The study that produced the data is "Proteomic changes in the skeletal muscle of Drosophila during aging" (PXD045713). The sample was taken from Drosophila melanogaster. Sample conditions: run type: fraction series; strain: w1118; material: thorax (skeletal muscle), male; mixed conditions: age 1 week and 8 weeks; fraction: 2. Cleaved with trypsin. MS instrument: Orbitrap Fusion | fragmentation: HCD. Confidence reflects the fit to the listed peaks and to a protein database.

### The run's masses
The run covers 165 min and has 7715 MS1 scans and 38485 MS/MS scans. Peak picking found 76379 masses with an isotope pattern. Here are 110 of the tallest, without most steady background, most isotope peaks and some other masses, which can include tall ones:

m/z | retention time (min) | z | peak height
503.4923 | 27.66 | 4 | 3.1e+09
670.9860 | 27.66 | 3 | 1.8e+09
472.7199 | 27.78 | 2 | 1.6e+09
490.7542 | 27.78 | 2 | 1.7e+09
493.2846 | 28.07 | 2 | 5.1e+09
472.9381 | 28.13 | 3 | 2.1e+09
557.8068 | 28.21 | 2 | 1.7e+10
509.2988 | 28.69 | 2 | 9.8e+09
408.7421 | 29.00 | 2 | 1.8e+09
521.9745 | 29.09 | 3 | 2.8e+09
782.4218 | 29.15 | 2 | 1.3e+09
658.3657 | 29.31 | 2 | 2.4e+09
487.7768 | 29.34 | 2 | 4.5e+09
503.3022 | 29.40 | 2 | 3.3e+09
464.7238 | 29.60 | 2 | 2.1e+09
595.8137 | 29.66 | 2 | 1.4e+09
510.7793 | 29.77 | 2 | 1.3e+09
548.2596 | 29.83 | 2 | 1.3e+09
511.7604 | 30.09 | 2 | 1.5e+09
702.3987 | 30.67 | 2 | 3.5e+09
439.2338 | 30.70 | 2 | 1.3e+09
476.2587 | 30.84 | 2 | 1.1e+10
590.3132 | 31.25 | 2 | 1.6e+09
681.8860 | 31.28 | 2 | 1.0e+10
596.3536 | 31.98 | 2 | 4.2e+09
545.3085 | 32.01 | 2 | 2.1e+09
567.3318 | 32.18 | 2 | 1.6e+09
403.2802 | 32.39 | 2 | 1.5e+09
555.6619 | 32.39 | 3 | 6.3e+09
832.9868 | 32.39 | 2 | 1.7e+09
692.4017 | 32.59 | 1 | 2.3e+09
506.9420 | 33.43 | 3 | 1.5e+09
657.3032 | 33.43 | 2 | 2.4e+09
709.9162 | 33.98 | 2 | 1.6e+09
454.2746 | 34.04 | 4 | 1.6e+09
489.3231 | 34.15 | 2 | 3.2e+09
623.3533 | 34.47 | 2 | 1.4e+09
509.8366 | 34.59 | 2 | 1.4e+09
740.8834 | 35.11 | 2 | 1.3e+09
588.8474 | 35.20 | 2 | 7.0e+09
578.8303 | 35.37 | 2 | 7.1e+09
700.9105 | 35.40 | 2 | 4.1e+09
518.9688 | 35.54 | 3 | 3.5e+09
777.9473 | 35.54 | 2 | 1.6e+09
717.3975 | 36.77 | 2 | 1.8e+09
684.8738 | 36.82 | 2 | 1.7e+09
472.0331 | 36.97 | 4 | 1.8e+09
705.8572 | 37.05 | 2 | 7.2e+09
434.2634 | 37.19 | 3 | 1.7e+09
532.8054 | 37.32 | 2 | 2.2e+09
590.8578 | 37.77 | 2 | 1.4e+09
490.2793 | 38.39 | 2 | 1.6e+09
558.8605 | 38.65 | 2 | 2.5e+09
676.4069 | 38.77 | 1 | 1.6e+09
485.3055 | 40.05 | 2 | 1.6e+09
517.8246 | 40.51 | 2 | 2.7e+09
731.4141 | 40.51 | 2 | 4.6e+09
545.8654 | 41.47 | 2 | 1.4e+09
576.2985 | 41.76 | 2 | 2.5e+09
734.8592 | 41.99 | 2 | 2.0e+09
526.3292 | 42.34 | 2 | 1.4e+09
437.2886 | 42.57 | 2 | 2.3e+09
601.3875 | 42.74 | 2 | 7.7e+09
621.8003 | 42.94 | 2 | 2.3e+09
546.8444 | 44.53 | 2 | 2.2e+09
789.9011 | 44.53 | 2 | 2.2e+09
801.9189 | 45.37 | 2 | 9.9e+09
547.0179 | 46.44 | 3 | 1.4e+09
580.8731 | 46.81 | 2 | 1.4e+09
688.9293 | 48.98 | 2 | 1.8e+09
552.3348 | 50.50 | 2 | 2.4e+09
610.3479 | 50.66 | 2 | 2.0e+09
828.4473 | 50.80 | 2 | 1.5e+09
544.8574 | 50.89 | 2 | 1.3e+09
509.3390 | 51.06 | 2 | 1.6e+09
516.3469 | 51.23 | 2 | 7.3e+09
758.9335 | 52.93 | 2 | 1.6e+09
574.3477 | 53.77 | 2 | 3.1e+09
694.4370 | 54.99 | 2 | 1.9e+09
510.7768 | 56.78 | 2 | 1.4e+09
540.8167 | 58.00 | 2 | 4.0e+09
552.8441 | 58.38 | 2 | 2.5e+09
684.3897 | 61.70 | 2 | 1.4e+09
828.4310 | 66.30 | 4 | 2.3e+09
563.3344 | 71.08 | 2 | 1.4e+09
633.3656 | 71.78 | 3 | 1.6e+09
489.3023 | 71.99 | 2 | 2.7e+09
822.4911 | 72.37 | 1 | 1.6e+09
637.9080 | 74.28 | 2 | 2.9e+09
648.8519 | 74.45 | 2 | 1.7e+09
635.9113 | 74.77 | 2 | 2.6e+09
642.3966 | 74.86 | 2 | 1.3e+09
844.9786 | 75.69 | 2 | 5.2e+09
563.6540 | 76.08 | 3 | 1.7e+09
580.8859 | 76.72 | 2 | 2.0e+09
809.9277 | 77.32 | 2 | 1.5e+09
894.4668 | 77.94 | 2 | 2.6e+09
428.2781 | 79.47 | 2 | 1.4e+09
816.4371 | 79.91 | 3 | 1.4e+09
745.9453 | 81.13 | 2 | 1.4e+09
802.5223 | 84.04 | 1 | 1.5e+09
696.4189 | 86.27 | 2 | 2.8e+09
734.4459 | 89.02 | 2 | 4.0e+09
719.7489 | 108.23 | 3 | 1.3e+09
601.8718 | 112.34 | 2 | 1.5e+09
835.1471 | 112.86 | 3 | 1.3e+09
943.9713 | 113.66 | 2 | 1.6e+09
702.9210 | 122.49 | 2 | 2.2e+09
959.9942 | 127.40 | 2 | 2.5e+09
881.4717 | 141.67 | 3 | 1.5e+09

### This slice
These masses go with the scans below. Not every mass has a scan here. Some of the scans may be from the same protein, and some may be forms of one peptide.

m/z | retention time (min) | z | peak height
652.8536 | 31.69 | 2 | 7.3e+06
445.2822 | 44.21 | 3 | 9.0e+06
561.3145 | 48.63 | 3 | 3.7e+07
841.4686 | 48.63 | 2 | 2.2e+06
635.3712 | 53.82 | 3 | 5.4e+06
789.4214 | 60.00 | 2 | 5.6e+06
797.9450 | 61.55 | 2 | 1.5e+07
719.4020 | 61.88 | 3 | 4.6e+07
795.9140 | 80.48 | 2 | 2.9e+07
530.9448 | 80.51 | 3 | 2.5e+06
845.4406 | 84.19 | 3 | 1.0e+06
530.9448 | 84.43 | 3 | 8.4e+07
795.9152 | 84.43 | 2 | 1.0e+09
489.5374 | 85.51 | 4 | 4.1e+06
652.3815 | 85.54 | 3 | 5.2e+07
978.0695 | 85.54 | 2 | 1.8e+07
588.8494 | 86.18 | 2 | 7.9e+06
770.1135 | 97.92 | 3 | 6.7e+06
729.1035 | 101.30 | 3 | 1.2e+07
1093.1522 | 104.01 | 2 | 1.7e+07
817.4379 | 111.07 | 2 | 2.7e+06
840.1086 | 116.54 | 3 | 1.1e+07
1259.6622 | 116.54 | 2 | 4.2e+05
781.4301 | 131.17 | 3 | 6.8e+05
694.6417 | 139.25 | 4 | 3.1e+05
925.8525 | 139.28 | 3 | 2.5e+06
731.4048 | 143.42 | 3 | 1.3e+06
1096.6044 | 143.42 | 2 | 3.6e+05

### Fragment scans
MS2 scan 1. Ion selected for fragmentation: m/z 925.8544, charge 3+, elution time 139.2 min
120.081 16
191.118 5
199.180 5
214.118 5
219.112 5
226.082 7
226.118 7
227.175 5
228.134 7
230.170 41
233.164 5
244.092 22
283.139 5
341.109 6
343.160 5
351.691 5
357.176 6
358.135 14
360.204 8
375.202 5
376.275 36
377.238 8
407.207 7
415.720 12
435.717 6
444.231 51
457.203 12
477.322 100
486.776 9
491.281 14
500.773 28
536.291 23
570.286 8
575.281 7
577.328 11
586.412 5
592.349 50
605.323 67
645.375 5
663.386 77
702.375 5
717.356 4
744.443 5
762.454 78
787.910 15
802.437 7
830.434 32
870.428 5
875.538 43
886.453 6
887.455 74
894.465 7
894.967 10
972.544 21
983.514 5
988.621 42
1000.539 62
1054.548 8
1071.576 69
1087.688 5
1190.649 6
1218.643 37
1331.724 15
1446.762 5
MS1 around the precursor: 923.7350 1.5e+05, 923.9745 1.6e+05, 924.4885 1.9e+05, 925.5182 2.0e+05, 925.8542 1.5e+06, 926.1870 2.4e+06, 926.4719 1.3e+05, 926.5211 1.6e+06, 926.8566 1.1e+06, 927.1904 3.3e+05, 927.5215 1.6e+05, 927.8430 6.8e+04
Labelled peaks: y1 +K[TMT6plex] 376.28; y2 +T 477.32; y3 +D 592.35; y4 +A 663.39; y5 +V 762.45; y6 +I 875.54; y7 +L 988.62; y8 +V 1087.69; b1 +[TMT6plex]-F 377.24; b2 +N 491.28; b3 +N 605.32; b4 +P 702.38; b5 +Q 830.43; b6 +G 887.46; b7 +I 1000.54; b8 +A 1071.58; b9 +F 1218.64; b10 +L 1331.72; y4-H2O 645.38; y5-H2O 744.44; b6-NH3 870.43; b7-NH3 983.51; b8-NH3 1054.55; a3 577.33; a5 802.44; a7 972.54; a9 1190.65; int(AF-CO) 191.12; int(LI-CO) 199.18; int(NV) 214.12; int(AF) 219.11; int(NE-H2O) 226.08; int(PQ) 226.12; int(LI) 227.18; int(LN) 228.13; int(NE) 244.09; int(PQG) 283.14; int(ENV) 343.16; int(LNE) 357.18; int(NEN) 358.14; int(FLN) 375.20; int(NENV) 457.20; imm F 120.08; intact tag 230.17
Peptide call: [TMT6plex]-FNNPQGIAFLNENVLIVADTK[TMT6plex]
Confidence in the match: 99%

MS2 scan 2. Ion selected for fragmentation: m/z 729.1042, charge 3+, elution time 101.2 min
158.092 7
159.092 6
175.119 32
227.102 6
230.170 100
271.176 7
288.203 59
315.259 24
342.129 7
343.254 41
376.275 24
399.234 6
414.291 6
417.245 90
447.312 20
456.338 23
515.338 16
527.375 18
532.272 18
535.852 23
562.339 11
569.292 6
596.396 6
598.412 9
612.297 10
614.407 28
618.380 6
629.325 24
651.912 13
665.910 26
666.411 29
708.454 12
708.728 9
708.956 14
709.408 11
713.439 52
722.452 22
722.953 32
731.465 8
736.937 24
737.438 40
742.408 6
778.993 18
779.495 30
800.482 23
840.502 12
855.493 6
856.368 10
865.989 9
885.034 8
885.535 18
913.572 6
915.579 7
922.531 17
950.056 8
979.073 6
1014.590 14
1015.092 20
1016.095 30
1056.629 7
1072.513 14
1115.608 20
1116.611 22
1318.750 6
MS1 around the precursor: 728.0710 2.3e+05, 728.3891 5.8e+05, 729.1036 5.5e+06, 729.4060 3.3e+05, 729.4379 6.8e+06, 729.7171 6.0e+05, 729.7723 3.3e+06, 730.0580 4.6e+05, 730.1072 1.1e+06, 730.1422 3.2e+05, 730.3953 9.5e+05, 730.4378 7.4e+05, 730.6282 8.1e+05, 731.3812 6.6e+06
Labelled peaks: y1 +R 175.12; y2 +L 288.20; y3 +E 417.25; y4 +D 532.27; y5 +P 629.33; y6 +L 742.41; y7 +I 855.49; y9 +PY 1115.61; y10(2+) +K[TMT6plex] 736.94; b1 +[TMT6plex]-I 343.25; b2 +L 456.34; b3 +A 527.38; b4 +A 598.41; b5 +D 713.44; b6(2+) +K[TMT6plex] 535.85; b8(2+) +PY 665.91; b9(2+) +I 722.45; b10(2+) +L 778.99; b12(2+) +PD 885.03; y1-NH3 158.09; y2-NH3 271.18; y3-H2O 399.23; y5-NH3 612.30; a1 315.26; int(PDE) 342.13; int(K[TMT6plex]PY) 618.38; int(K[TMT6plex]PYI) 731.47; intact tag 230.17; b8(2+) M+1 666.41; b9(2+) M+1 722.95; y10(2+) M+1 737.44; b10(2+) M+1 779.50; y9 M+1 1116.61
Peptide call: [TMT6plex]-ILAADK[TMT6plex]PYILPDELR
Confidence in the match: 99%

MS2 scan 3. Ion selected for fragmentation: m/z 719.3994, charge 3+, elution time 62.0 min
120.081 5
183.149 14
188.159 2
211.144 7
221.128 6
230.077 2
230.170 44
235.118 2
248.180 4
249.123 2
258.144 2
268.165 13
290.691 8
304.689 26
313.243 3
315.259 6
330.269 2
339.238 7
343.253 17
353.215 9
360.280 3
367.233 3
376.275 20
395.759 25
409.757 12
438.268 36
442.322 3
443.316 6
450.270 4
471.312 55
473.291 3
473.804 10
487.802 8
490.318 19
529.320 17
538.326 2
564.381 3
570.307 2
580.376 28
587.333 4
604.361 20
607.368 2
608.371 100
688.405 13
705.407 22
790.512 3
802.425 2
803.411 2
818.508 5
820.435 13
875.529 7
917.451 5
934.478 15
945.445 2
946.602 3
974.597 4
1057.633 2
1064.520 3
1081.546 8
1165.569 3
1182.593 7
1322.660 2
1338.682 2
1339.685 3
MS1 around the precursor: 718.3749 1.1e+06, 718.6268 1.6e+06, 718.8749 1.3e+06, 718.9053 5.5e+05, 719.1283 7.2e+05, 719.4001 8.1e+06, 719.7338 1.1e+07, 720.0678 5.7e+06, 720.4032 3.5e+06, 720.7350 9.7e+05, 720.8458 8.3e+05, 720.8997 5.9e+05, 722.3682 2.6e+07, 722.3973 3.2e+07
Labelled peaks: y1 +K[TMT6plex] 376.28; y2 +N 490.32; y3 +N 604.36; y4 +T 705.41; y5 +D 820.44; y6 +N 934.48; y7 +F 1081.55; y8 +T 1182.59; y10 +GV 1338.68; b1 +[TMT6plex]-L 343.25; b2 +Q 471.31; b3 +H 608.37; b3(2+) 304.69; b4(2+) +P 353.22; b5 +L 818.51; b5(2+) 409.76; b6 +G 875.53; b6(2+) 438.27; b7 +V 974.60; b7(2+) 487.80; b8(2+) +T 538.33; y2-NH3 473.29; y3-NH3 587.33; y5-H2O 802.43; y5-NH3 803.41; y6-NH3 917.45; y7-NH3 1064.52; y8-NH3 1165.57; b8-H2O 1057.63; b8-H2O(2+) 529.32; a1 315.26; a2 443.32; a3 580.38; a5 790.51; a7 946.60; int(PL-CO) 183.15; int(PL) 211.14; int(TF-CO) 221.13; int(ND) 230.08; int(HP) 235.12; int(TF) 249.12; int(GVT) 258.14; int(PLG) 268.17; int(PLGV) 367.23; imm F 120.08; intact tag 230.17; y10 M+1 1339.69
Peptide call: [TMT6plex]-LQHPLGVTFNDTNNK[TMT6plex]
Confidence in the match: 99%

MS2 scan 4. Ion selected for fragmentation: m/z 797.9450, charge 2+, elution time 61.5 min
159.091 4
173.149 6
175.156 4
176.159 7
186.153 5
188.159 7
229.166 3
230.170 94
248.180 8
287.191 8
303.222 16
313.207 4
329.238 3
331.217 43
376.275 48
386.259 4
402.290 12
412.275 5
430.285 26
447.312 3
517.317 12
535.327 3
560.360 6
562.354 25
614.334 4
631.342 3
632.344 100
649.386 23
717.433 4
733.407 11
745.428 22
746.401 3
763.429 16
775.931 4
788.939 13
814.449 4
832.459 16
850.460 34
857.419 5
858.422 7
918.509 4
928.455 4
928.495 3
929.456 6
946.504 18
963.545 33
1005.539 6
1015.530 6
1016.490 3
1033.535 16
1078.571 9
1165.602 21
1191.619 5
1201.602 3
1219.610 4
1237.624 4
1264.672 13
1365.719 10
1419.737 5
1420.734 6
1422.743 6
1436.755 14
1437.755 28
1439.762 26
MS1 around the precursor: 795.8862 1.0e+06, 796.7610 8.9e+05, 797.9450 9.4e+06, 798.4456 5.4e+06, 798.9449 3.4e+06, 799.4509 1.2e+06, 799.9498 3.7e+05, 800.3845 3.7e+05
Labelled peaks: y1 +K[TMT6plex] 376.28; y2 +W 562.35; y3 +S 649.39; y4 +N 763.43; y5 +S 850.46; y6 +I 963.55; y7 +D 1078.57; y8 +S 1165.60; y9 +V 1264.67; b1 +[TMT6plex]-T 331.22; b2 +V 430.29; b3 +S 517.32; b4 +D 632.34; b5 +I 745.43; b6 +S 832.46; b7 +N 946.50; b8 +S 1033.54; b9 +W 1219.61; y4-NH3 746.40; b2-H2O 412.28; b4-H2O 614.33; b6-H2O 814.45; b7-H2O 928.50; b8-H2O 1015.53; b9-H2O 1201.60; a1 303.22; a2 402.29; a5 717.43; a7 918.51; a8 1005.54; a9 1191.62; prec-H2O(2+) 788.94; imm W 159.09; intact tag 230.17
Peptide call: [TMT6plex]-TVSDISNSWK[TMT6plex]
Confidence in the match: 99%

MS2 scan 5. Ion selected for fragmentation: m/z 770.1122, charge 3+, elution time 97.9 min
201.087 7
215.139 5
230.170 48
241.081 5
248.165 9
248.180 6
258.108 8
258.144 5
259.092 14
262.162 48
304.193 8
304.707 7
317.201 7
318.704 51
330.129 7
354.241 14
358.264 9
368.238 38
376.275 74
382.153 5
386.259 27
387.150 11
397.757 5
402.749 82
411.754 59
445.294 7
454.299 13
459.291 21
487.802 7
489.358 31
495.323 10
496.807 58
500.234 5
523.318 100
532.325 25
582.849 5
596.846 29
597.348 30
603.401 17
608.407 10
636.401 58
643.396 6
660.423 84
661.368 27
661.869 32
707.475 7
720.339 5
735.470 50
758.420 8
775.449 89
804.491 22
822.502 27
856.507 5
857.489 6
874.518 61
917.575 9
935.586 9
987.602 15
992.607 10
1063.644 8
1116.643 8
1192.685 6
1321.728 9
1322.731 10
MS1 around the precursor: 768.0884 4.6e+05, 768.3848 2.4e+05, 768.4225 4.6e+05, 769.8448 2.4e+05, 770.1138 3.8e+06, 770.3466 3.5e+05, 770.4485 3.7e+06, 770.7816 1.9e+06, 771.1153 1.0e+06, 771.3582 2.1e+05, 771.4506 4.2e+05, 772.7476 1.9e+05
Labelled peaks: y1 +K[TMT6plex] 376.28; y2 +L 489.36; y3 +N 603.40; y4 +G 660.42; y5 +D 775.45; y6 +V 874.52; y7 +I 987.60; y8 +E 1116.64; b2 +[TMT6plex]-GV 386.26; b3 +H 523.32; b3(2+) 262.16; b4 +L 636.40; b4(2+) 318.70; b5 +V 735.47; b5(2+) 368.24; b6 +S 822.50; b6(2+) 411.75; b7 +I 935.59; b8 +G 992.61; b8(2+) 496.81; b9 +A 1063.64; b9(2+) 532.33; b10 +E 1192.69; b10(2+) 596.85; b11 +E 1321.73; b11(2+) 661.37; y4-NH3 643.40; y5-NH3 758.42; y6-H2O 856.51; y6-NH3 857.49; b6-H2O 804.49; b6-H2O(2+) 402.75; b7-H2O 917.58; b7-H2O(2+) 459.29; b8-H2O(2+) 487.80; a2 358.26; a3 495.32; a4 608.41; a5 707.48; int(AE) 201.09; int(EE-H2O) 241.08; int(GAE) 258.11; int(SIG) 258.14; int(EE) 259.09; int(AEE) 330.13; int(GAEE) 387.15; intact tag 230.17; b10(2+) M+1 597.35; b11(2+) M+1 661.87; b11 M+1 1322.73
Peptide call: [TMT6plex]-GVHLVSIGAEEIVDGNLK[TMT6plex]
Confidence in the match: 99%

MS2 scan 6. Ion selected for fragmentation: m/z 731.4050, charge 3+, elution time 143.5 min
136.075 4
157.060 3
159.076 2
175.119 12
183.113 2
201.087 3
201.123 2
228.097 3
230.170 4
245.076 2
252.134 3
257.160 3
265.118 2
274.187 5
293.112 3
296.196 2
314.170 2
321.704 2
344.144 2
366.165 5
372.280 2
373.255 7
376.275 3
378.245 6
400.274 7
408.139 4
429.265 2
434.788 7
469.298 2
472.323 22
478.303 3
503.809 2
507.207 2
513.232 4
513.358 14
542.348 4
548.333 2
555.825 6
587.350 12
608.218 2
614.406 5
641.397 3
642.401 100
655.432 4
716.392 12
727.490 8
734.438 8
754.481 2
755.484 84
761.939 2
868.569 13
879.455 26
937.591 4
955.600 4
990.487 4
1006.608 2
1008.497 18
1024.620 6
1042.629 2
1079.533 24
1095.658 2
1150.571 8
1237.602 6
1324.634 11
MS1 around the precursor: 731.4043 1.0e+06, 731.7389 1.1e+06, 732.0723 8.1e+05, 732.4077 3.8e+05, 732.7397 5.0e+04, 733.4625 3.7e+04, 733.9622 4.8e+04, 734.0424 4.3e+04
Labelled peaks: y1 +R 175.12; y2 +V 274.19; y3 +V 373.26; y4 +V 472.32; y5 +D 587.35; y6 +E 716.39; y7 +Y 879.46; y8 +E 1008.50; y9 +A 1079.53; y10 +A 1150.57; y11 +S 1237.60; y12 +S 1324.63; b2 +[TMT6plex]-GL 400.27; b3 +L 513.36; b4 +E 642.40; b5 +I 755.48; b6 +I 868.57; b7 +S 955.60; b8 +S 1042.63; y2-NH3 257.16; y8-H2O 990.49; b7-H2O 937.59; b8-H2O 1024.62; b9-H2O 1095.66; a2 372.28; a4 614.41; a5 727.49; int(SA) 159.08; int(IS-H2O) 183.11; int(AE) 201.09; int(IS) 201.12; int(ED) 245.08; int(EY-CO) 265.12; int(EY) 293.11; int(DVV) 314.17; int(EDV) 344.14; int(YED) 408.14; int(LLEI) 469.30; int(YEDV) 507.21; imm Y 136.08; intact tag 230.17
Peptide call: [TMT6plex]-GLLEIISSAAEYEDVVVR
Confidence in the match: 99%

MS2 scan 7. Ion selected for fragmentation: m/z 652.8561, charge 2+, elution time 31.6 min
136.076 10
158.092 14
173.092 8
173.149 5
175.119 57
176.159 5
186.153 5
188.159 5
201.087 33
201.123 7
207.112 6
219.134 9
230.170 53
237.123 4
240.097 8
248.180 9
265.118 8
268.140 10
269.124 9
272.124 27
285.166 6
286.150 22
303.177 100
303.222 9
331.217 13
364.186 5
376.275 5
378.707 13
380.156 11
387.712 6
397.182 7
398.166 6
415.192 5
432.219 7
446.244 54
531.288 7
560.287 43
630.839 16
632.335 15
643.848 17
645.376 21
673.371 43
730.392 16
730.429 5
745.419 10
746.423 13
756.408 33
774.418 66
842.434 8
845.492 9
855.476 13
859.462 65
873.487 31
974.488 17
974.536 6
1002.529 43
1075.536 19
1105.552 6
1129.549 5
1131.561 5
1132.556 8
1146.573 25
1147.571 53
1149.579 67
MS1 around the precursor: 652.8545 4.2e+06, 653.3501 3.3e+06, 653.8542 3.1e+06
Labelled peaks: y1 +R 175.12; y2 +Q 303.18; y3 +E 432.22; y4 +V 531.29; y5 +T 632.34; y6 +L 745.42; y7 +N 859.46; y8 +D 974.49; b1 +[TMT6plex]-T 331.22; b2 +D 446.24; b3 +N 560.29; b4 +L 673.37; b5 +T 774.42; b6 +V 873.49; b7 +E 1002.53; y1-NH3 158.09; y2-H2O 285.17; y2-NH3 286.15; y3-NH3 415.19; y7-NH3 842.43; b5-H2O 756.41; b6-H2O 855.48; a1 303.22; a4 645.38; a5 746.42; a6 845.49; a7 974.54; prec-H2O(2+) 643.85; int(TV) 201.12; intact tag 230.17
Peptide call: [TMT6plex]-TDNLTVEQR
Confidence in the match: 99%

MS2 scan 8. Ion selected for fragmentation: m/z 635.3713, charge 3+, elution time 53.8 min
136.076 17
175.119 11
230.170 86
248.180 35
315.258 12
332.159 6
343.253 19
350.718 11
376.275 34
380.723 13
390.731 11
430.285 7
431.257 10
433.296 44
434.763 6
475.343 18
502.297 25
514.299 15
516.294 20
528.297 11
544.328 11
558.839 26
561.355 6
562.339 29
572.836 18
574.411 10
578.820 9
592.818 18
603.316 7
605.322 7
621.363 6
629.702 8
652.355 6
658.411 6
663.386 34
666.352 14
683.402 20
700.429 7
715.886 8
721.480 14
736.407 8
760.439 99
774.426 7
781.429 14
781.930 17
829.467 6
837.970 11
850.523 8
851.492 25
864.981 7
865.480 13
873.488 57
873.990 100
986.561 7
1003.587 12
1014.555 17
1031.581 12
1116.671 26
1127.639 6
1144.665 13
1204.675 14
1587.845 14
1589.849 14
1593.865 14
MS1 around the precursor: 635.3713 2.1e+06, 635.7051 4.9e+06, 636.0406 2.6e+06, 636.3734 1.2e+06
Labelled peaks: y1 +K[TMT6plex] 376.28; y2 +G 433.30; y3 +E 562.34; y4 +T 663.39; y5 +P 760.44; y5(2+) 380.72; y9 1204.68; y12(2+) +SNR 781.43; b1 +[TMT6plex]-L 343.25; b2 +S 430.29; b3 +N 544.33; b4 +R 700.43; b4(2+) 350.72; b6(2+) +PA 434.76; b7 +Y 1031.58; b7(2+) 516.29; b8 +L 1144.67; b8(2+) 572.84; b9(2+) +P 621.36; b11(2+) +TE 736.41; b4-NH3 683.40; b5-NH3(2+) 390.73; b6-NH3 851.49; b7-NH3 1014.56; b8-NH3 1127.64; a1 315.26; a7 1003.59; a8 1116.67; int(PAY) 332.16; imm Y 136.08; intact tag 230.17; y12(2+) M+1 781.93
Peptide call: [TMT6plex]-LSNRPAYLPTEGK[TMT6plex]
Confidence in the match: 99%

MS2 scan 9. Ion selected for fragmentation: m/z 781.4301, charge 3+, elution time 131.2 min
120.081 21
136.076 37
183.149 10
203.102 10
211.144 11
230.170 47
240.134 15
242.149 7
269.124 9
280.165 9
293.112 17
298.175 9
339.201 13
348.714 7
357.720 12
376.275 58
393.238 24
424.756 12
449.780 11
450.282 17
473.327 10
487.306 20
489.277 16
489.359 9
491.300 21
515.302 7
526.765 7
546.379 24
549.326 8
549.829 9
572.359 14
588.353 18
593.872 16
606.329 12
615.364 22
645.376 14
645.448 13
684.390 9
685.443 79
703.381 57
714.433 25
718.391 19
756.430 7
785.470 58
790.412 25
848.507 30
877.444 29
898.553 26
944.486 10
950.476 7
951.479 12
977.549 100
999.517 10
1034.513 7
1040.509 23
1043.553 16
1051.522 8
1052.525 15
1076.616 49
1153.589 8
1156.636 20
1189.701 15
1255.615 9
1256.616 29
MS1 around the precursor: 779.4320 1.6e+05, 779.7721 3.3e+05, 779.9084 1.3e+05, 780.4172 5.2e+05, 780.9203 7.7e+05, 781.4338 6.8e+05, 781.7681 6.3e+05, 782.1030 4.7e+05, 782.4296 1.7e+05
Labelled peaks: y1 +K[TMT6plex] 376.28; y2 +D 491.30; y3 +D 606.33; y4 +P 703.38; y5 +S 790.41; y6 +S 877.44; y7 +Y 1040.51; y8 +I 1153.59; b4 572.36; b5 +L 685.44; b6 +Y 848.51; b7 +E 977.55; b8 +V 1076.62; b9 +I 1189.70; int(AGL) 242.15; int(YE) 293.11; imm Y 136.08; intact tag 230.17
Peptide call: [TMT6plex]-LTAGLYEVIIYSSPDDK[TMT6plex]
Confidence in the match: 99%

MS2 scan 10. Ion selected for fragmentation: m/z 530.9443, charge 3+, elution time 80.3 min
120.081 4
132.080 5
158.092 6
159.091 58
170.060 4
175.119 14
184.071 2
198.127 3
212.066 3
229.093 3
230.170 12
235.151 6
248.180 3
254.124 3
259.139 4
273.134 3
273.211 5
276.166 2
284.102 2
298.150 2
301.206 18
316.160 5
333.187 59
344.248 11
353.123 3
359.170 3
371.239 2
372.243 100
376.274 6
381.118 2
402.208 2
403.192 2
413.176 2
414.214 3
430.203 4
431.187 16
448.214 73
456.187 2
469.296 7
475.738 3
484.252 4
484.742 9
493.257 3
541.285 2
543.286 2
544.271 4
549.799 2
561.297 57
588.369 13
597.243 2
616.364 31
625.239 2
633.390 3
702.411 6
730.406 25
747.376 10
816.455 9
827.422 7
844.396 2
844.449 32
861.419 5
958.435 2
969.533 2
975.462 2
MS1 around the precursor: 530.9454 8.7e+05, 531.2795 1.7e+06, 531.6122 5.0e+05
Labelled peaks: y1 +R 175.12; y2 +T 276.17; y3 +G 333.19; y4 +D 448.21; y5 +L 561.30; y6 +W 747.38; y7 +N 861.42; y8 +N 975.46; b1 +[TMT6plex]-A 301.21; b2 +A 372.24; b3 +P 469.30; b4 +F 616.36; b5 +N 730.41; b6 +N 844.45; y1-NH3 158.09; y2-NH3 259.14; y3-NH3 316.16; y4-H2O 430.20; y4-NH3 431.19; y5-H2O 543.29; y5-NH3 544.27; y7-NH3 844.40; y8-NH3 958.44; b6-NH3 827.42; a1 273.21; a2 344.25; a4 588.37; a5 702.41; a6 816.46; int(NN) 229.09; int(PFN) 359.17; int(NWL) 414.21; imm F 120.08; imm W 159.09; intact tag 230.17
Peptide call: [TMT6plex]-AAPFNNWLDGTR
Confidence in the match: 99%

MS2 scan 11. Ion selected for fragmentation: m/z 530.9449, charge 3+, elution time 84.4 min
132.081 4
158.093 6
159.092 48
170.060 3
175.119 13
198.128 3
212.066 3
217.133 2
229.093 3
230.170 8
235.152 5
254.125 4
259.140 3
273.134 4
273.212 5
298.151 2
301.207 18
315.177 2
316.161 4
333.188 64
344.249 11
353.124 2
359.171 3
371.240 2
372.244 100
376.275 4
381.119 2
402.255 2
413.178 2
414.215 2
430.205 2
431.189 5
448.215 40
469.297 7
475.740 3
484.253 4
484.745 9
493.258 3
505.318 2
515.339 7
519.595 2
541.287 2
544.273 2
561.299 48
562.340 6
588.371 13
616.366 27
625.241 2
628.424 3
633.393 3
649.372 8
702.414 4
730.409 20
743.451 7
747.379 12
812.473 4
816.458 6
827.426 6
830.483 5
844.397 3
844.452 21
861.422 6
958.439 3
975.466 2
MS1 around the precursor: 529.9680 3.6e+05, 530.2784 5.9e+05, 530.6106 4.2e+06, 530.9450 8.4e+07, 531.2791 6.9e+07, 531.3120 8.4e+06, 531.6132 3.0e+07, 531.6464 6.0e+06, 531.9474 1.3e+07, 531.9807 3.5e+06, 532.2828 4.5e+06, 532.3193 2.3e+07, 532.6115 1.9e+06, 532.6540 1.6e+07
Same precursor as scan 10, but 4 min later. Shared peaks include scan 10's b6, y1, y3, y4, y5, y6, y7 and y8.
Labelled peaks: y1 +R 175.12; y3 +GT 333.19; y4 +D 448.22; y5 +L 561.30; y6 +W 747.38; y7 +N 861.42; y8 +N 975.47; b1 +[TMT6plex]-A 301.21; b2 +A 372.24; b3 +P 469.30; b4 +F 616.37; b5 +N 730.41; b6 +N 844.45; y1-NH3 158.09; y2-NH3 259.14; y3-H2O 315.18; y3-NH3 316.16; y4-H2O 430.21; y4-NH3 431.19; y5-NH3 544.27; y7-NH3 844.40; y8-NH3 958.44; b6-NH3 827.43; a1 273.21; a2 344.25; a4 588.37; a5 702.41; a6 816.46; int(NN) 229.09; int(PFN) 359.17; int(NWL) 414.22; imm W 159.09; intact tag 230.17
Peptide call: [TMT6plex]-AAPFNNWLDGTR
Confidence in the match: 99%
Probably co-isolated: [TMT6plex]-TALLDSLSGEK[TMT6plex] (3+), giving y1 376.28; b2 402.26; y2 505.32; b3 515.34; y3 562.34; b4 628.42; y4 649.37; b5 743.45; b6 830.48

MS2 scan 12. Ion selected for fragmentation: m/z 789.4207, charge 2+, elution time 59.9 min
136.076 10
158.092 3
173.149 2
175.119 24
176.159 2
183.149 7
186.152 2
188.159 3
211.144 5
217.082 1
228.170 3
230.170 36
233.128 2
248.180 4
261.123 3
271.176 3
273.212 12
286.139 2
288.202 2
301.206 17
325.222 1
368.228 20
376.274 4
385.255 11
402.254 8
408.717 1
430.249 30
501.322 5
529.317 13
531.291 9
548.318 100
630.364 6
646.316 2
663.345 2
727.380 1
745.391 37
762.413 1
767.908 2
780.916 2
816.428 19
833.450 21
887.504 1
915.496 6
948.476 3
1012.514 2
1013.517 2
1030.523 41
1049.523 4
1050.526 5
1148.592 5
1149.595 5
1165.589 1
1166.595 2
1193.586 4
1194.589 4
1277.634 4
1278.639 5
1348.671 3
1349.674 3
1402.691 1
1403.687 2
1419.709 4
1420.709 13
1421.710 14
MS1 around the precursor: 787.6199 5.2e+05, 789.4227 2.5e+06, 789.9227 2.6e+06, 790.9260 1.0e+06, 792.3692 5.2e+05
Labelled peaks: y1 +R 175.12; y2 +I 288.20; y3 +P 385.26; y4 +Y 548.32; y5 +D 663.35; y6 +V 762.41; y7 +A 833.45; y8 +D 948.48; y9 +T 1049.52; y10 +V 1148.59; y11 +E 1277.63; b1 +[TMT6plex]-A 301.21; b2 +E 430.25; b3 +V 529.32; b4 +T 630.36; b5 +D 745.39; b6 +A 816.43; b7 +V 915.50; b8 +D 1030.52; b9 +Y 1193.59; y1-NH3 158.09; y2-NH3 271.18; y3-NH3 368.23; y4-NH3 531.29; y5-NH3 646.32; y7-NH3(2+) 408.72; b5-H2O 727.38; b8-H2O 1012.51; a1 273.21; a2 402.25; a3 501.32; a7 887.50; a9 1165.59; int(PI-CO) 183.15; int(PI) 211.14; int(TD) 217.08; int(YP-CO) 233.13; int(YP) 261.12; int(DAV) 286.14; imm Y 136.08; intact tag 230.17; b8-H2O M+1 1013.52; y9 M+1 1050.53; y10 M+1 1149.60; a9 M+1 1166.60; b9 M+1 1194.59; y11 M+1 1278.64
Peptide call: [TMT6plex]-AEVTDAVDYPIR
Confidence in the match: 99%

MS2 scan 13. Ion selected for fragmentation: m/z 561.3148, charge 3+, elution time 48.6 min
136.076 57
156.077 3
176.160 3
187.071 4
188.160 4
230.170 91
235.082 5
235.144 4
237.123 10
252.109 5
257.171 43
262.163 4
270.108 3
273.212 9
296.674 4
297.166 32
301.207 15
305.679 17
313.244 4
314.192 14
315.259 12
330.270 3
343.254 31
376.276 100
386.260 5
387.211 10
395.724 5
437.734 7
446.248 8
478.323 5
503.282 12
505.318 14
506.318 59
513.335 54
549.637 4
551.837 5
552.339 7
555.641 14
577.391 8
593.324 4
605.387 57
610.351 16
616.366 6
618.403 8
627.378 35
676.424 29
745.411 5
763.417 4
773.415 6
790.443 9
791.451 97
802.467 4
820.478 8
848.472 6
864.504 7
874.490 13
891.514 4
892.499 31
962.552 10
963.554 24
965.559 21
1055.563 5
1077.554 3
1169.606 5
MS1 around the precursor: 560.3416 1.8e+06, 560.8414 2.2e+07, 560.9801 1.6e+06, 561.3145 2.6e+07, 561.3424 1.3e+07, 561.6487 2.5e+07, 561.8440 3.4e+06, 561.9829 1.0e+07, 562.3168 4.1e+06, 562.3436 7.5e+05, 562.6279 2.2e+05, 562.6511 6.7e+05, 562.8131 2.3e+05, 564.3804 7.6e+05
Labelled peaks: y1 +K[TMT6plex] 376.28; y2 +H 513.34; y2(2+) 257.17; y3 +N 627.38; y3(2+) 314.19; y4 +Y 790.44; y4(2+) 395.72; y5(2+) +T 446.25; y7 +AD 1077.55; b1 +[TMT6plex]-L 343.25; b2 +Y 506.32; b3 +V 605.39; b4 +A 676.42; b5 +D 791.45; b6 +T 892.50; b7 +Y 1055.56; b8 +N 1169.61; y3-NH3 610.35; y3-NH3(2+) 305.68; y4-NH3 773.42; y4-NH3(2+) 387.21; y5-NH3(2+) 437.73; b6-H2O 874.49; a1 315.26; a2 478.32; a3 577.39; a6 864.50; prec-NH3(3+) 555.64; int(AD) 187.07; int(NH) 252.11; imm Y 136.08; intact tag 230.17
Peptide call: [TMT6plex]-LYVADTYNHK[TMT6plex]
Confidence in the match: 99%

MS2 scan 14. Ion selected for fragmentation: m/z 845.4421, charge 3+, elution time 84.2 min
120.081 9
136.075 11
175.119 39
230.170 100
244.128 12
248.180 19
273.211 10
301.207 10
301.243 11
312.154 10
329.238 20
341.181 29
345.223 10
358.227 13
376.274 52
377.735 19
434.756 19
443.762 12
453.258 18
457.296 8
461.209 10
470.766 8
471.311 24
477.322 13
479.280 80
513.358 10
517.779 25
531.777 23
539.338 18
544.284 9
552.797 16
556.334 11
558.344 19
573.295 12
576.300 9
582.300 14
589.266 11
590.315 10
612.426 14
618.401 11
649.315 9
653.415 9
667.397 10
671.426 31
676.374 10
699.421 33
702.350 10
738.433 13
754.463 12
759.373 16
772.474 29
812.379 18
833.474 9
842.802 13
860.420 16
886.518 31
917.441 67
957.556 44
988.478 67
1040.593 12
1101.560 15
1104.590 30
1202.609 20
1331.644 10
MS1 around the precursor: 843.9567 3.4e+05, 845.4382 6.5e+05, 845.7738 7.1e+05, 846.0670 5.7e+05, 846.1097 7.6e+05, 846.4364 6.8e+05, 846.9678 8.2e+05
Labelled peaks: y1 +R 175.12; y4 +GND 461.21; y5 +Q 589.27; y6 +I 702.35; y7 +G 759.37; y8 +T 860.42; y9 +G 917.44; y10 +A 988.48; y11 +L 1101.56; y12 +T 1202.61; y13 +E 1331.64; b1 +[TMT6plex]-Q 358.23; b2 +I 471.31; b3 +S 558.34; b4 +L 671.43; b5 +T 772.47; b6 +N 886.52; b7 +A 957.56; b8 +M[Oxidation] 1104.59; b4-H2O 653.42; b5-H2O 754.46; b8-CH4SO 1040.59; intact tag 230.17
Peptide call: [TMT6plex]-QISLTNAM[Oxidation]VETLAGTGIQGNDR
Confidence in the match: 99%

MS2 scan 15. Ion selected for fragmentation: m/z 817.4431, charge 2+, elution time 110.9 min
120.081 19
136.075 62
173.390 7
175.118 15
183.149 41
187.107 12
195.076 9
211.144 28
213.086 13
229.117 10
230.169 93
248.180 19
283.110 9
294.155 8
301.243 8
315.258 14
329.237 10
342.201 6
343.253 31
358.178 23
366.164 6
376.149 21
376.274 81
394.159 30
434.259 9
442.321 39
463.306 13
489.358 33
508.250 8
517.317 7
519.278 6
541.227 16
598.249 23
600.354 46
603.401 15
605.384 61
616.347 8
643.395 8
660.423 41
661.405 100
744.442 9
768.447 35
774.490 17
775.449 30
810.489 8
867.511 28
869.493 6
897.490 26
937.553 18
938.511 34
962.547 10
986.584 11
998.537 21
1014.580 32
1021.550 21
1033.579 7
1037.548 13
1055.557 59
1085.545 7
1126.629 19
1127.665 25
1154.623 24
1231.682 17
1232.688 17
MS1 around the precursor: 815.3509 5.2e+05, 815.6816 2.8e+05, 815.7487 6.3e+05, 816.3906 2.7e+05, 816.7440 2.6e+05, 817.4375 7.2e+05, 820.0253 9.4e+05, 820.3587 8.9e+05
Labelled peaks: y1 +K[TMT6plex] 376.27; y2 +S 463.31; y4 +PT 661.41; y5 +I 774.49; y6 +Y 937.55; b3 +[Acetyl]-STY 394.16; b4 +F 541.23; b5 +G 598.25; y4-H2O 643.40; b2-H2O 213.09; b3-H2O 376.15; a3 366.16; imm F 120.08; imm Y 136.08; intact tag 230.17
Peptide call: [Acetyl]-STYFGVYIPTSK[TMT6plex]
Confidence in the match: 85%
Runners-up: anything else, 15%

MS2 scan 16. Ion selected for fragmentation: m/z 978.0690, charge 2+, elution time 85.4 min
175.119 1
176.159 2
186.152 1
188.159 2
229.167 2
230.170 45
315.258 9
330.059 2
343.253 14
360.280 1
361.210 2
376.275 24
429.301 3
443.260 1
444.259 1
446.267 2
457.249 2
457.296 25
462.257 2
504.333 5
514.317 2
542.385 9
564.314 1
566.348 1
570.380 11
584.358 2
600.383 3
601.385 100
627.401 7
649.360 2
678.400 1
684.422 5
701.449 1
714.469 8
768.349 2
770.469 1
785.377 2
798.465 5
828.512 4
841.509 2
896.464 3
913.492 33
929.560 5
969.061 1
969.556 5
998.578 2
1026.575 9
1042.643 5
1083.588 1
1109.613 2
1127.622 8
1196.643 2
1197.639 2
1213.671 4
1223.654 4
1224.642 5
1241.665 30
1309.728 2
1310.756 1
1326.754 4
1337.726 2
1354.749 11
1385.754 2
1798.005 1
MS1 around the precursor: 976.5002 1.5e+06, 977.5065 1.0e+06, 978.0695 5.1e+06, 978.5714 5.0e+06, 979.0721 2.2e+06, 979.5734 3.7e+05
Labelled peaks: y1 +K[TMT6plex] 376.28; y2 +Q 504.33; y3 +P 601.39; y4 +I 714.47; y5 +N 828.51; y6 +T 929.56; y7 +L 1042.64; y11 1385.75; b1 +[TMT6plex]-L 343.25; b2 +N 457.30; b3 +L 570.38; b4 +G 627.40; b5 +G 684.42; b6 +N 798.47; b7 +D 913.49; b8 +L 1026.58; b9 +T 1127.62; b10 +N 1241.67; b11 +I 1354.75; y3-NH3 584.36; b7-NH3 896.46; b9-H2O 1109.61; b10-H2O 1223.65; b10-NH3 1224.64; b11-NH3 1337.73; a1 315.26; a2 429.30; a3 542.39; a6 770.47; a8 998.58; a10 1213.67; a11 1326.75; prec-H2O(2+) 969.06; prec-NH3(2+) 969.56; intact tag 230.17
Peptide call: [TMT6plex]-LNLGGNDLTNIPQK[TMT6plex]
Confidence in the match: 99%

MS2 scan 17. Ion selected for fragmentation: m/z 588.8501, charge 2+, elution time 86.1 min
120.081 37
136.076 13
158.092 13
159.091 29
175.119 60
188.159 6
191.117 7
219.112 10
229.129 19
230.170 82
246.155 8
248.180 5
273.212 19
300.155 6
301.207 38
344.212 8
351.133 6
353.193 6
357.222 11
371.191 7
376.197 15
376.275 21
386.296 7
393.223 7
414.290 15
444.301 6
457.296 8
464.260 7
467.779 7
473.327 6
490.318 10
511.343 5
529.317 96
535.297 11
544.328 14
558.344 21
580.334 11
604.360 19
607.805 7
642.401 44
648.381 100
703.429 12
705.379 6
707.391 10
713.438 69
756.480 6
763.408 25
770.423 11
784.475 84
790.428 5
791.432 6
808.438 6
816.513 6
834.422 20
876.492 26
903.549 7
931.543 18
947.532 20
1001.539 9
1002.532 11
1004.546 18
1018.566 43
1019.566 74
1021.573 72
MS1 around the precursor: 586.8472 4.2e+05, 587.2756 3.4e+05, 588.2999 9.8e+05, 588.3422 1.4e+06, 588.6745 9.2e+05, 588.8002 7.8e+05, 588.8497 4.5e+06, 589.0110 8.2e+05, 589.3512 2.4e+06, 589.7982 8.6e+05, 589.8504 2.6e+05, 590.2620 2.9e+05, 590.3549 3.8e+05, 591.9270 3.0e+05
Labelled peaks: y1 +R 175.12; y2 +A 246.16; y3 +F 393.22; y4 +A 464.26; y5 +A 535.30; y6 +I 648.38; y7 +D 763.41; y8 +I 876.49; b1 +[TMT6plex]-A 301.21; b2 +I 414.29; b3 +D 529.32; b4 +I 642.40; b5 +A 713.44; b6 +A 784.48; b7 +F 931.54; y1-NH3 158.09; y2-NH3 229.13; y3-NH3 376.20; a1 273.21; a2 386.30; a6 756.48; a7 903.55; prec-NH3(2+) 580.33; int(AF-CO) 191.12; int(AF) 219.11; int(DIA) 300.16; int(DIAA) 371.19; imm F 120.08; intact tag 230.17
Peptide call: [TMT6plex]-AIDIAAFAR
Confidence in the match: 99%
Probably co-isolated: [TMT6plex]-TLNM[Oxidation]EIIVNNK[TMT6plex] (3+), giving y1 376.28; b2 444.30; y2 490.32; b3 558.34; y3 604.36; y4 703.43; b4 705.38; y5 816.51; b5 834.42

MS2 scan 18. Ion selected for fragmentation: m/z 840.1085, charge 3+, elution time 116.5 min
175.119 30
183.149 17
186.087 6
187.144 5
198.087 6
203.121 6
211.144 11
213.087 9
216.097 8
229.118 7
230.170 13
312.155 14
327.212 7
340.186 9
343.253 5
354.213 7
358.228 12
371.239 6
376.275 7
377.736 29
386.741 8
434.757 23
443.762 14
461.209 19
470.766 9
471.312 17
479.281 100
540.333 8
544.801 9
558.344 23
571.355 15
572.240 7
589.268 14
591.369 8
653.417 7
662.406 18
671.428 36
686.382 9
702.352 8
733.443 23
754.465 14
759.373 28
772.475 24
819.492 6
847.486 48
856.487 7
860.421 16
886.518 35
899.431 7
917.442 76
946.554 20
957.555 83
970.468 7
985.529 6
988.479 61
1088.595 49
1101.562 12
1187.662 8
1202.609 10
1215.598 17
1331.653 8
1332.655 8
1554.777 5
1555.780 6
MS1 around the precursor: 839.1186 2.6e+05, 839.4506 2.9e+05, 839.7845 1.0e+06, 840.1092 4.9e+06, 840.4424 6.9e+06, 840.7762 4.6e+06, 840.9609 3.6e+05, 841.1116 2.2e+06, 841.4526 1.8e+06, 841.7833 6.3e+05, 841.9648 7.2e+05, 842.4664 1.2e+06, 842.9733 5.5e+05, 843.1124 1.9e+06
Compared with scan 14, this peptide measures about 16.00 Da lighter. Shared peaks include scan 14's y6, y7, y8, y9, y10, y11, y12 and y13. Moved by the same mass: scan 14's b8 to 1088.60.
Labelled peaks: y1 +R 175.12; y4 +GND 461.21; y5 +Q 589.27; y6 +I 702.35; y7 +G 759.37; y8 +T 860.42; y9 +G 917.44; y10 +A 988.48; y11 +L 1101.56; y12 +T 1202.61; y13 +E 1331.65; b1 +[TMT6plex]-Q 358.23; b2 +I 471.31; b3 +S 558.34; b4 +L 671.43; b5 +T 772.48; b6 +N 886.52; b7 +A 957.56; b8 +M 1088.60; b9 +V 1187.66; y5-NH3 572.24; y9-H2O 899.43; y10-H2O 970.47; b3-H2O 540.33; b4-H2O 653.42; b5-H2O 754.47; int(NA) 186.09; int(TN-H2O) 198.09; int(TN) 216.10; int(VE) 229.12; intact tag 230.17; y13 M+1 1332.66
Peptide call: [TMT6plex]-QISLTNAMVETLAGTGIQGNDR
Confidence in the match: 99%

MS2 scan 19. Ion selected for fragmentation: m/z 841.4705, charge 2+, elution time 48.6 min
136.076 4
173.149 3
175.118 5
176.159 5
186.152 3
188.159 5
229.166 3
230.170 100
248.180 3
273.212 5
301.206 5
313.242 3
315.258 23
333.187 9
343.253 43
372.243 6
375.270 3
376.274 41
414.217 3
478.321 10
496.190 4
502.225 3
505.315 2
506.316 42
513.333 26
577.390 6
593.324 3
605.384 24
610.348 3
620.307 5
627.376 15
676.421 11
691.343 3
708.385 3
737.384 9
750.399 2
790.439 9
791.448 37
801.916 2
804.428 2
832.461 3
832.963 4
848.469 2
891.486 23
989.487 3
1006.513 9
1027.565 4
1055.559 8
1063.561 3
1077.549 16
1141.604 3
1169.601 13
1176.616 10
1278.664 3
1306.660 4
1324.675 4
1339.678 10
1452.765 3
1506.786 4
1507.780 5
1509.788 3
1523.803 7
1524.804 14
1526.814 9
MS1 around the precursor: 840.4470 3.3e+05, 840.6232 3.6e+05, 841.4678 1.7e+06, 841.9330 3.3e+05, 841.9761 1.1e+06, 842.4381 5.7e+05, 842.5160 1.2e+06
The same neutral mass as scan 13, at another charge and at about the same time. Shared peaks include scan 13's b5, b7, b8, y1, y2, y3, y4 and y7.
Labelled peaks: y1 +K[TMT6plex] 376.27; y2 +H 513.33; y3 +N 627.38; y4 +Y 790.44; y5 +T 891.49; y6 +D 1006.51; y7 +A 1077.55; y8 +V 1176.62; y9 +Y 1339.68; b1 +[TMT6plex]-L 343.25; b2 +Y 506.32; b3 +V 605.38; b4 +A 676.42; b5 +D 791.45; b7 +TY 1055.56; b8 +N 1169.60; b9 +H 1306.66; y3-NH3 610.35; y6-NH3 989.49; a1 315.26; a2 478.32; a3 577.39; a7 1027.57; a8 1141.60; a9 1278.66; prec-H2O(2+) 832.46; imm Y 136.08; intact tag 230.17; prec-H2O(2+) M+1 832.96
Peptide call: [TMT6plex]-LYVADTYNHK[TMT6plex]
Confidence in the match: 99%
Probably co-isolated: [TMT6plex]-SSTDALENMEK[TMT6plex] (2+), giving y2 505.32; b4 620.31; b5 691.34; y4 750.40; b6 804.43; y7 1063.56

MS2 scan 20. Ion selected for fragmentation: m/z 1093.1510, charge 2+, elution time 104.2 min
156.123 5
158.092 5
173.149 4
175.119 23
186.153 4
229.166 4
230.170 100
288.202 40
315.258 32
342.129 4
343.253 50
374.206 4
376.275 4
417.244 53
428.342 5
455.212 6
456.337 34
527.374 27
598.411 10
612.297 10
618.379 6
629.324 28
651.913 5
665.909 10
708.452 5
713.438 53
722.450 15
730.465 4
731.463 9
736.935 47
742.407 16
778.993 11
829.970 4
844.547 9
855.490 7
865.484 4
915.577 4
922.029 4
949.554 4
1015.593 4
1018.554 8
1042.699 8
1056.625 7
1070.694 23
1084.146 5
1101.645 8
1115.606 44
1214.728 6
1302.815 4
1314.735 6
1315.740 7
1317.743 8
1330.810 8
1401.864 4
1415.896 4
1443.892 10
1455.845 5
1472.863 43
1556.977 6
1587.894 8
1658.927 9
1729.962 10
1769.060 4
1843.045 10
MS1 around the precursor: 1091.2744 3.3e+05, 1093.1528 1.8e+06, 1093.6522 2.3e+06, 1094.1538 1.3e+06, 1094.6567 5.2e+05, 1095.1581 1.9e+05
Same neutral mass as scan 2, at another charge, but 3 min later. The peaks in common include scan 2's y1, y2, y3, y5, y6, y7, y9 and y10(2+).
Labelled peaks: y1 +R 175.12; y2 +L 288.20; y3 +E 417.24; y5 +PD 629.32; y6 +L 742.41; y7 +I 855.49; y8 +Y 1018.55; y9 +P 1115.61; y10 +K[TMT6plex] 1472.86; y10(2+) 736.94; y11 +D 1587.89; y12 +A 1658.93; y12(2+) 829.97; y13 +A 1729.96; y13(2+) 865.48; y14 +L 1843.05; y14(2+) 922.03; b1 +[TMT6plex]-I 343.25; b2 +L 456.34; b3 +A 527.37; b4 +A 598.41; b5 +D 713.44; b6 +K[TMT6plex] 1070.69; b8 +PY 1330.81; b8(2+) 665.91; b9 +I 1443.89; b9(2+) 722.45; b10 +L 1556.98; b10(2+) 778.99; b12 +PD 1769.06; b13(2+) +E 949.55; y1-NH3 158.09; y5-NH3 612.30; y10-NH3 1455.85; a1 315.26; a2 428.34; a6 1042.70; a8 1302.82; a9 1415.90; prec-H2O(2+) 1084.15; int(PDE) 342.13; int(PYI) 374.21; int(LPDE) 455.21; int(K[TMT6plex]PY) 618.38; int(K[TMT6plex]PYI) 731.46; intact tag 230.17
Peptide call: [TMT6plex]-ILAADK[TMT6plex]PYILPDELR
Confidence in the match: 99%

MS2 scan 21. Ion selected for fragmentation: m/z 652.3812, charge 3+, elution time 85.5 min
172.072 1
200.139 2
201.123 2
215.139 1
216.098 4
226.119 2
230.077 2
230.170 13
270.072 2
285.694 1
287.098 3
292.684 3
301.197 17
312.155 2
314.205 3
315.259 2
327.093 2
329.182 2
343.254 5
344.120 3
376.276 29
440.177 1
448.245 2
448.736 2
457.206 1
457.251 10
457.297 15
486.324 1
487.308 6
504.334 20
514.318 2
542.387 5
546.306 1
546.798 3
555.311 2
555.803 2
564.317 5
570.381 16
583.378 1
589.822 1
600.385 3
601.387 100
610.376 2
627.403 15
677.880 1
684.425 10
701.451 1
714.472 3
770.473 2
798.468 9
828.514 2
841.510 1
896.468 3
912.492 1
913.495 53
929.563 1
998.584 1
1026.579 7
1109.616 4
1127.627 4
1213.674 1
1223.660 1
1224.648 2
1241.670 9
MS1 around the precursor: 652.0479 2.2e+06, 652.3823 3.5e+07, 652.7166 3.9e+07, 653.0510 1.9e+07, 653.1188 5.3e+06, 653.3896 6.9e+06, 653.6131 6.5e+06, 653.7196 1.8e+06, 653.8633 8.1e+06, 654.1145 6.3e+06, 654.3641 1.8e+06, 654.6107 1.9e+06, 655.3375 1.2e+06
Same neutral mass as scan 16, in a different charge state and at about the same time. Recurring here: that scan's b9, b10, y1, y2, y3, y4, y5 and y6.
Labelled peaks: y1 +K[TMT6plex] 376.28; y2 +Q 504.33; y3 +P 601.39; y3(2+) 301.20; y4 +I 714.47; y5 +N 828.51; y6 +T 929.56; b1 +[TMT6plex]-L 343.25; b2 +N 457.30; b3 +L 570.38; b4 +G 627.40; b5 +G 684.43; b6 +N 798.47; b7 +D 913.50; b8 +L 1026.58; b9 +T 1127.63; b10 +N 1241.67; y2-H2O 486.32; y2-NH3 487.31; y3-H2O 583.38; y3-NH3(2+) 292.68; b4-NH3 610.38; b7-NH3 896.47; b9-H2O 1109.62; b10-H2O 1223.66; b10-NH3 1224.65; a1 315.26; a3 542.39; a6 770.47; a8 998.58; a10 1213.67; int(GN) 172.07; int(LT) 215.14; int(TN) 216.10; int(PQ) 226.12; int(ND) 230.08; int(GND) 287.10; int(LTN) 329.18; int(GGND) 344.12; intact tag 230.17
Peptide call: [TMT6plex]-LNLGGNDLTNIPQK[TMT6plex]
Confidence in the match: 99%

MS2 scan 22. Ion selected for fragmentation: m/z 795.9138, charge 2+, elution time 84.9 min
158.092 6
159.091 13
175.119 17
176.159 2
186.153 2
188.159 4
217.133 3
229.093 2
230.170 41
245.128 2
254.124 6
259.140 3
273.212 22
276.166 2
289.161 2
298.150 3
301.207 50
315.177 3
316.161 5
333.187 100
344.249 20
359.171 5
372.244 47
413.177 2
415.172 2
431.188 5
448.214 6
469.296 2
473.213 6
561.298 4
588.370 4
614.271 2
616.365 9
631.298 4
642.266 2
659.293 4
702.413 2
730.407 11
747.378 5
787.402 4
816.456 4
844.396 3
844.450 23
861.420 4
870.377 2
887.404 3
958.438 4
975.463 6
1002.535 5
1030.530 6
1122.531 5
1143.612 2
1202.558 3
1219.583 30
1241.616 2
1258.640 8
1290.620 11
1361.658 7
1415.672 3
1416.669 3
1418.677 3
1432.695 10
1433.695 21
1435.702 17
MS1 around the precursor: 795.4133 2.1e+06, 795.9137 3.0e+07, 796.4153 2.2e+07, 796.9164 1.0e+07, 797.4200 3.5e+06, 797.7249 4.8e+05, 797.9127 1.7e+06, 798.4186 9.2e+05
Same neutral mass as scan 11, in a different charge state and at about the same time. Recurring here: scan 11's b6, y1, y3, y4, y5, y6, y7 and y8.
Labelled peaks: y1 +R 175.12; y2 +T 276.17; y3 +G 333.19; y4 +D 448.21; y5 +L 561.30; y6 +W 747.38; y7 +N 861.42; y8 +N 975.46; y9 +F 1122.53; y10 +P 1219.58; y11 +A 1290.62; b1 +[TMT6plex]-A 301.21; b2 +A 372.24; b3 +P 469.30; b4 +F 616.37; b5 +N 730.41; b6 +N 844.45; b7 +W 1030.53; b8 +L 1143.61; b9 +D 1258.64; y1-NH3 158.09; y2-NH3 259.14; y3-H2O 315.18; y3-NH3 316.16; y4-NH3 431.19; y7-NH3 844.40; y8-NH3 958.44; y10-NH3 1202.56; b9-NH3 1241.62; a1 273.21; a2 344.25; a4 588.37; a5 702.41; a6 816.46; a7 1002.54; prec-NH3(2+) 787.40; int(PF-CO) 217.13; int(NN) 229.09; int(PF) 245.13; int(PFN) 359.17; int(NNW) 415.17; int(PFNN) 473.21; int(PFNNW) 659.29; imm W 159.09; intact tag 230.17
Peptide call: [TMT6plex]-AAPFNNWLDGTR
Confidence in the match: 99%

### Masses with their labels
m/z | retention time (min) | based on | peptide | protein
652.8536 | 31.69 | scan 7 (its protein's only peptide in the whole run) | [TMT6plex]-TDNLTVEQR | CG17931 (rests on one peptide)
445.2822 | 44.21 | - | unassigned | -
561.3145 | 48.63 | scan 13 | [TMT6plex]-LYVADTYNHK[TMT6plex] | anon-EST:Posey268
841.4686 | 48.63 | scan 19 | [TMT6plex]-LYVADTYNHK[TMT6plex] | anon-EST:Posey268
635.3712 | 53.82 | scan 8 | [TMT6plex]-LSNRPAYLPTEGK[TMT6plex] | Actn
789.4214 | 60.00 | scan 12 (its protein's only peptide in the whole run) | [TMT6plex]-AEVTDAVDYPIR | rudhira (rests on one peptide)
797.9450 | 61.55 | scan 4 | [TMT6plex]-TVSDISNSWK[TMT6plex] | Actn
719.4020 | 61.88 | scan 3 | [TMT6plex]-LQHPLGVTFNDTNNK[TMT6plex] | anon-EST:Posey268
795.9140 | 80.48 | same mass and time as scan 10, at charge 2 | [TMT6plex]-AAPFNNWLDGTR | Actn
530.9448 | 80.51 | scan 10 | [TMT6plex]-AAPFNNWLDGTR | Actn
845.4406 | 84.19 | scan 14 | [TMT6plex]-QISLTNAM[Oxidation]VETLAGTGIQGNDR | anon-EST:Posey268
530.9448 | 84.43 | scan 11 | [TMT6plex]-AAPFNNWLDGTR | Actn
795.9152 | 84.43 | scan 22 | [TMT6plex]-AAPFNNWLDGTR | Actn
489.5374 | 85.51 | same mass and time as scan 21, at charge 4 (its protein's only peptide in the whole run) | [TMT6plex]-LNLGGNDLTNIPQK[TMT6plex] | MIP14966p (D0Z756) (rests on one peptide)
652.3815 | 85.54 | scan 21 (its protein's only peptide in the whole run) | [TMT6plex]-LNLGGNDLTNIPQK[TMT6plex] | MIP14966p (D0Z756) (rests on one peptide)
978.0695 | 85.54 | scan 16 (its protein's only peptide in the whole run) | [TMT6plex]-LNLGGNDLTNIPQK[TMT6plex] | MIP14966p (D0Z756) (rests on one peptide)
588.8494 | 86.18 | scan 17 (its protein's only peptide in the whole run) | [TMT6plex]-AIDIAAFAR | Nrx-1 (rests on one peptide)
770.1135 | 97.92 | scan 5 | [TMT6plex]-GVHLVSIGAEEIVDGNLK[TMT6plex] | Actn
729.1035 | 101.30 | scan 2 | [TMT6plex]-ILAADK[TMT6plex]PYILPDELR | Actn
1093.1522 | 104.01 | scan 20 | [TMT6plex]-ILAADK[TMT6plex]PYILPDELR | Actn
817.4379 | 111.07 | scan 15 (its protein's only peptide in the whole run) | [Acetyl]-STYFGVYIPTSK[TMT6plex] | Ankle2 (rests on one peptide)
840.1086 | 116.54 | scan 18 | [TMT6plex]-QISLTNAMVETLAGTGIQGNDR | anon-EST:Posey268
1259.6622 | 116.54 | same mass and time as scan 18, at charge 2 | [TMT6plex]-QISLTNAMVETLAGTGIQGNDR | anon-EST:Posey268
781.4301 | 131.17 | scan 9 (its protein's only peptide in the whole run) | [TMT6plex]-LTAGLYEVIIYSSPDDK[TMT6plex] | AT04629p (C6SV30) (rests on one peptide)
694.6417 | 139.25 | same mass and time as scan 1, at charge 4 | [TMT6plex]-FNNPQGIAFLNENVLIVADTK[TMT6plex] | anon-EST:Posey268
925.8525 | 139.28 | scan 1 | [TMT6plex]-FNNPQGIAFLNENVLIVADTK[TMT6plex] | anon-EST:Posey268
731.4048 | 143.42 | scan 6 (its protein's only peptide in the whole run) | [TMT6plex]-GLLEIISSAAEYEDVVVR | Brr2 (rests on one peptide)
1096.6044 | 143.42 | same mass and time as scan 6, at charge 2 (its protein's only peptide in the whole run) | [TMT6plex]-GLLEIISSAAEYEDVVVR | Brr2 (rests on one peptide)

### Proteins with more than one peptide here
- Scans 1, 3, 13, 14, 18 and 19: 4 peptides of RE33981p (anon-EST:Posey268, Q9W5T4). These scans cover residues 279-299, 305-326 and 482-506 of its 717 residues.
- Scans 2, 4, 5, 8, 10, 11, 20 and 22: 5 peptides of Alpha-actinin, sarcomeric (Actn, P18091). These scans cover residues 107-124, 379-401, 550-561 and 867-881 of its 924 residues.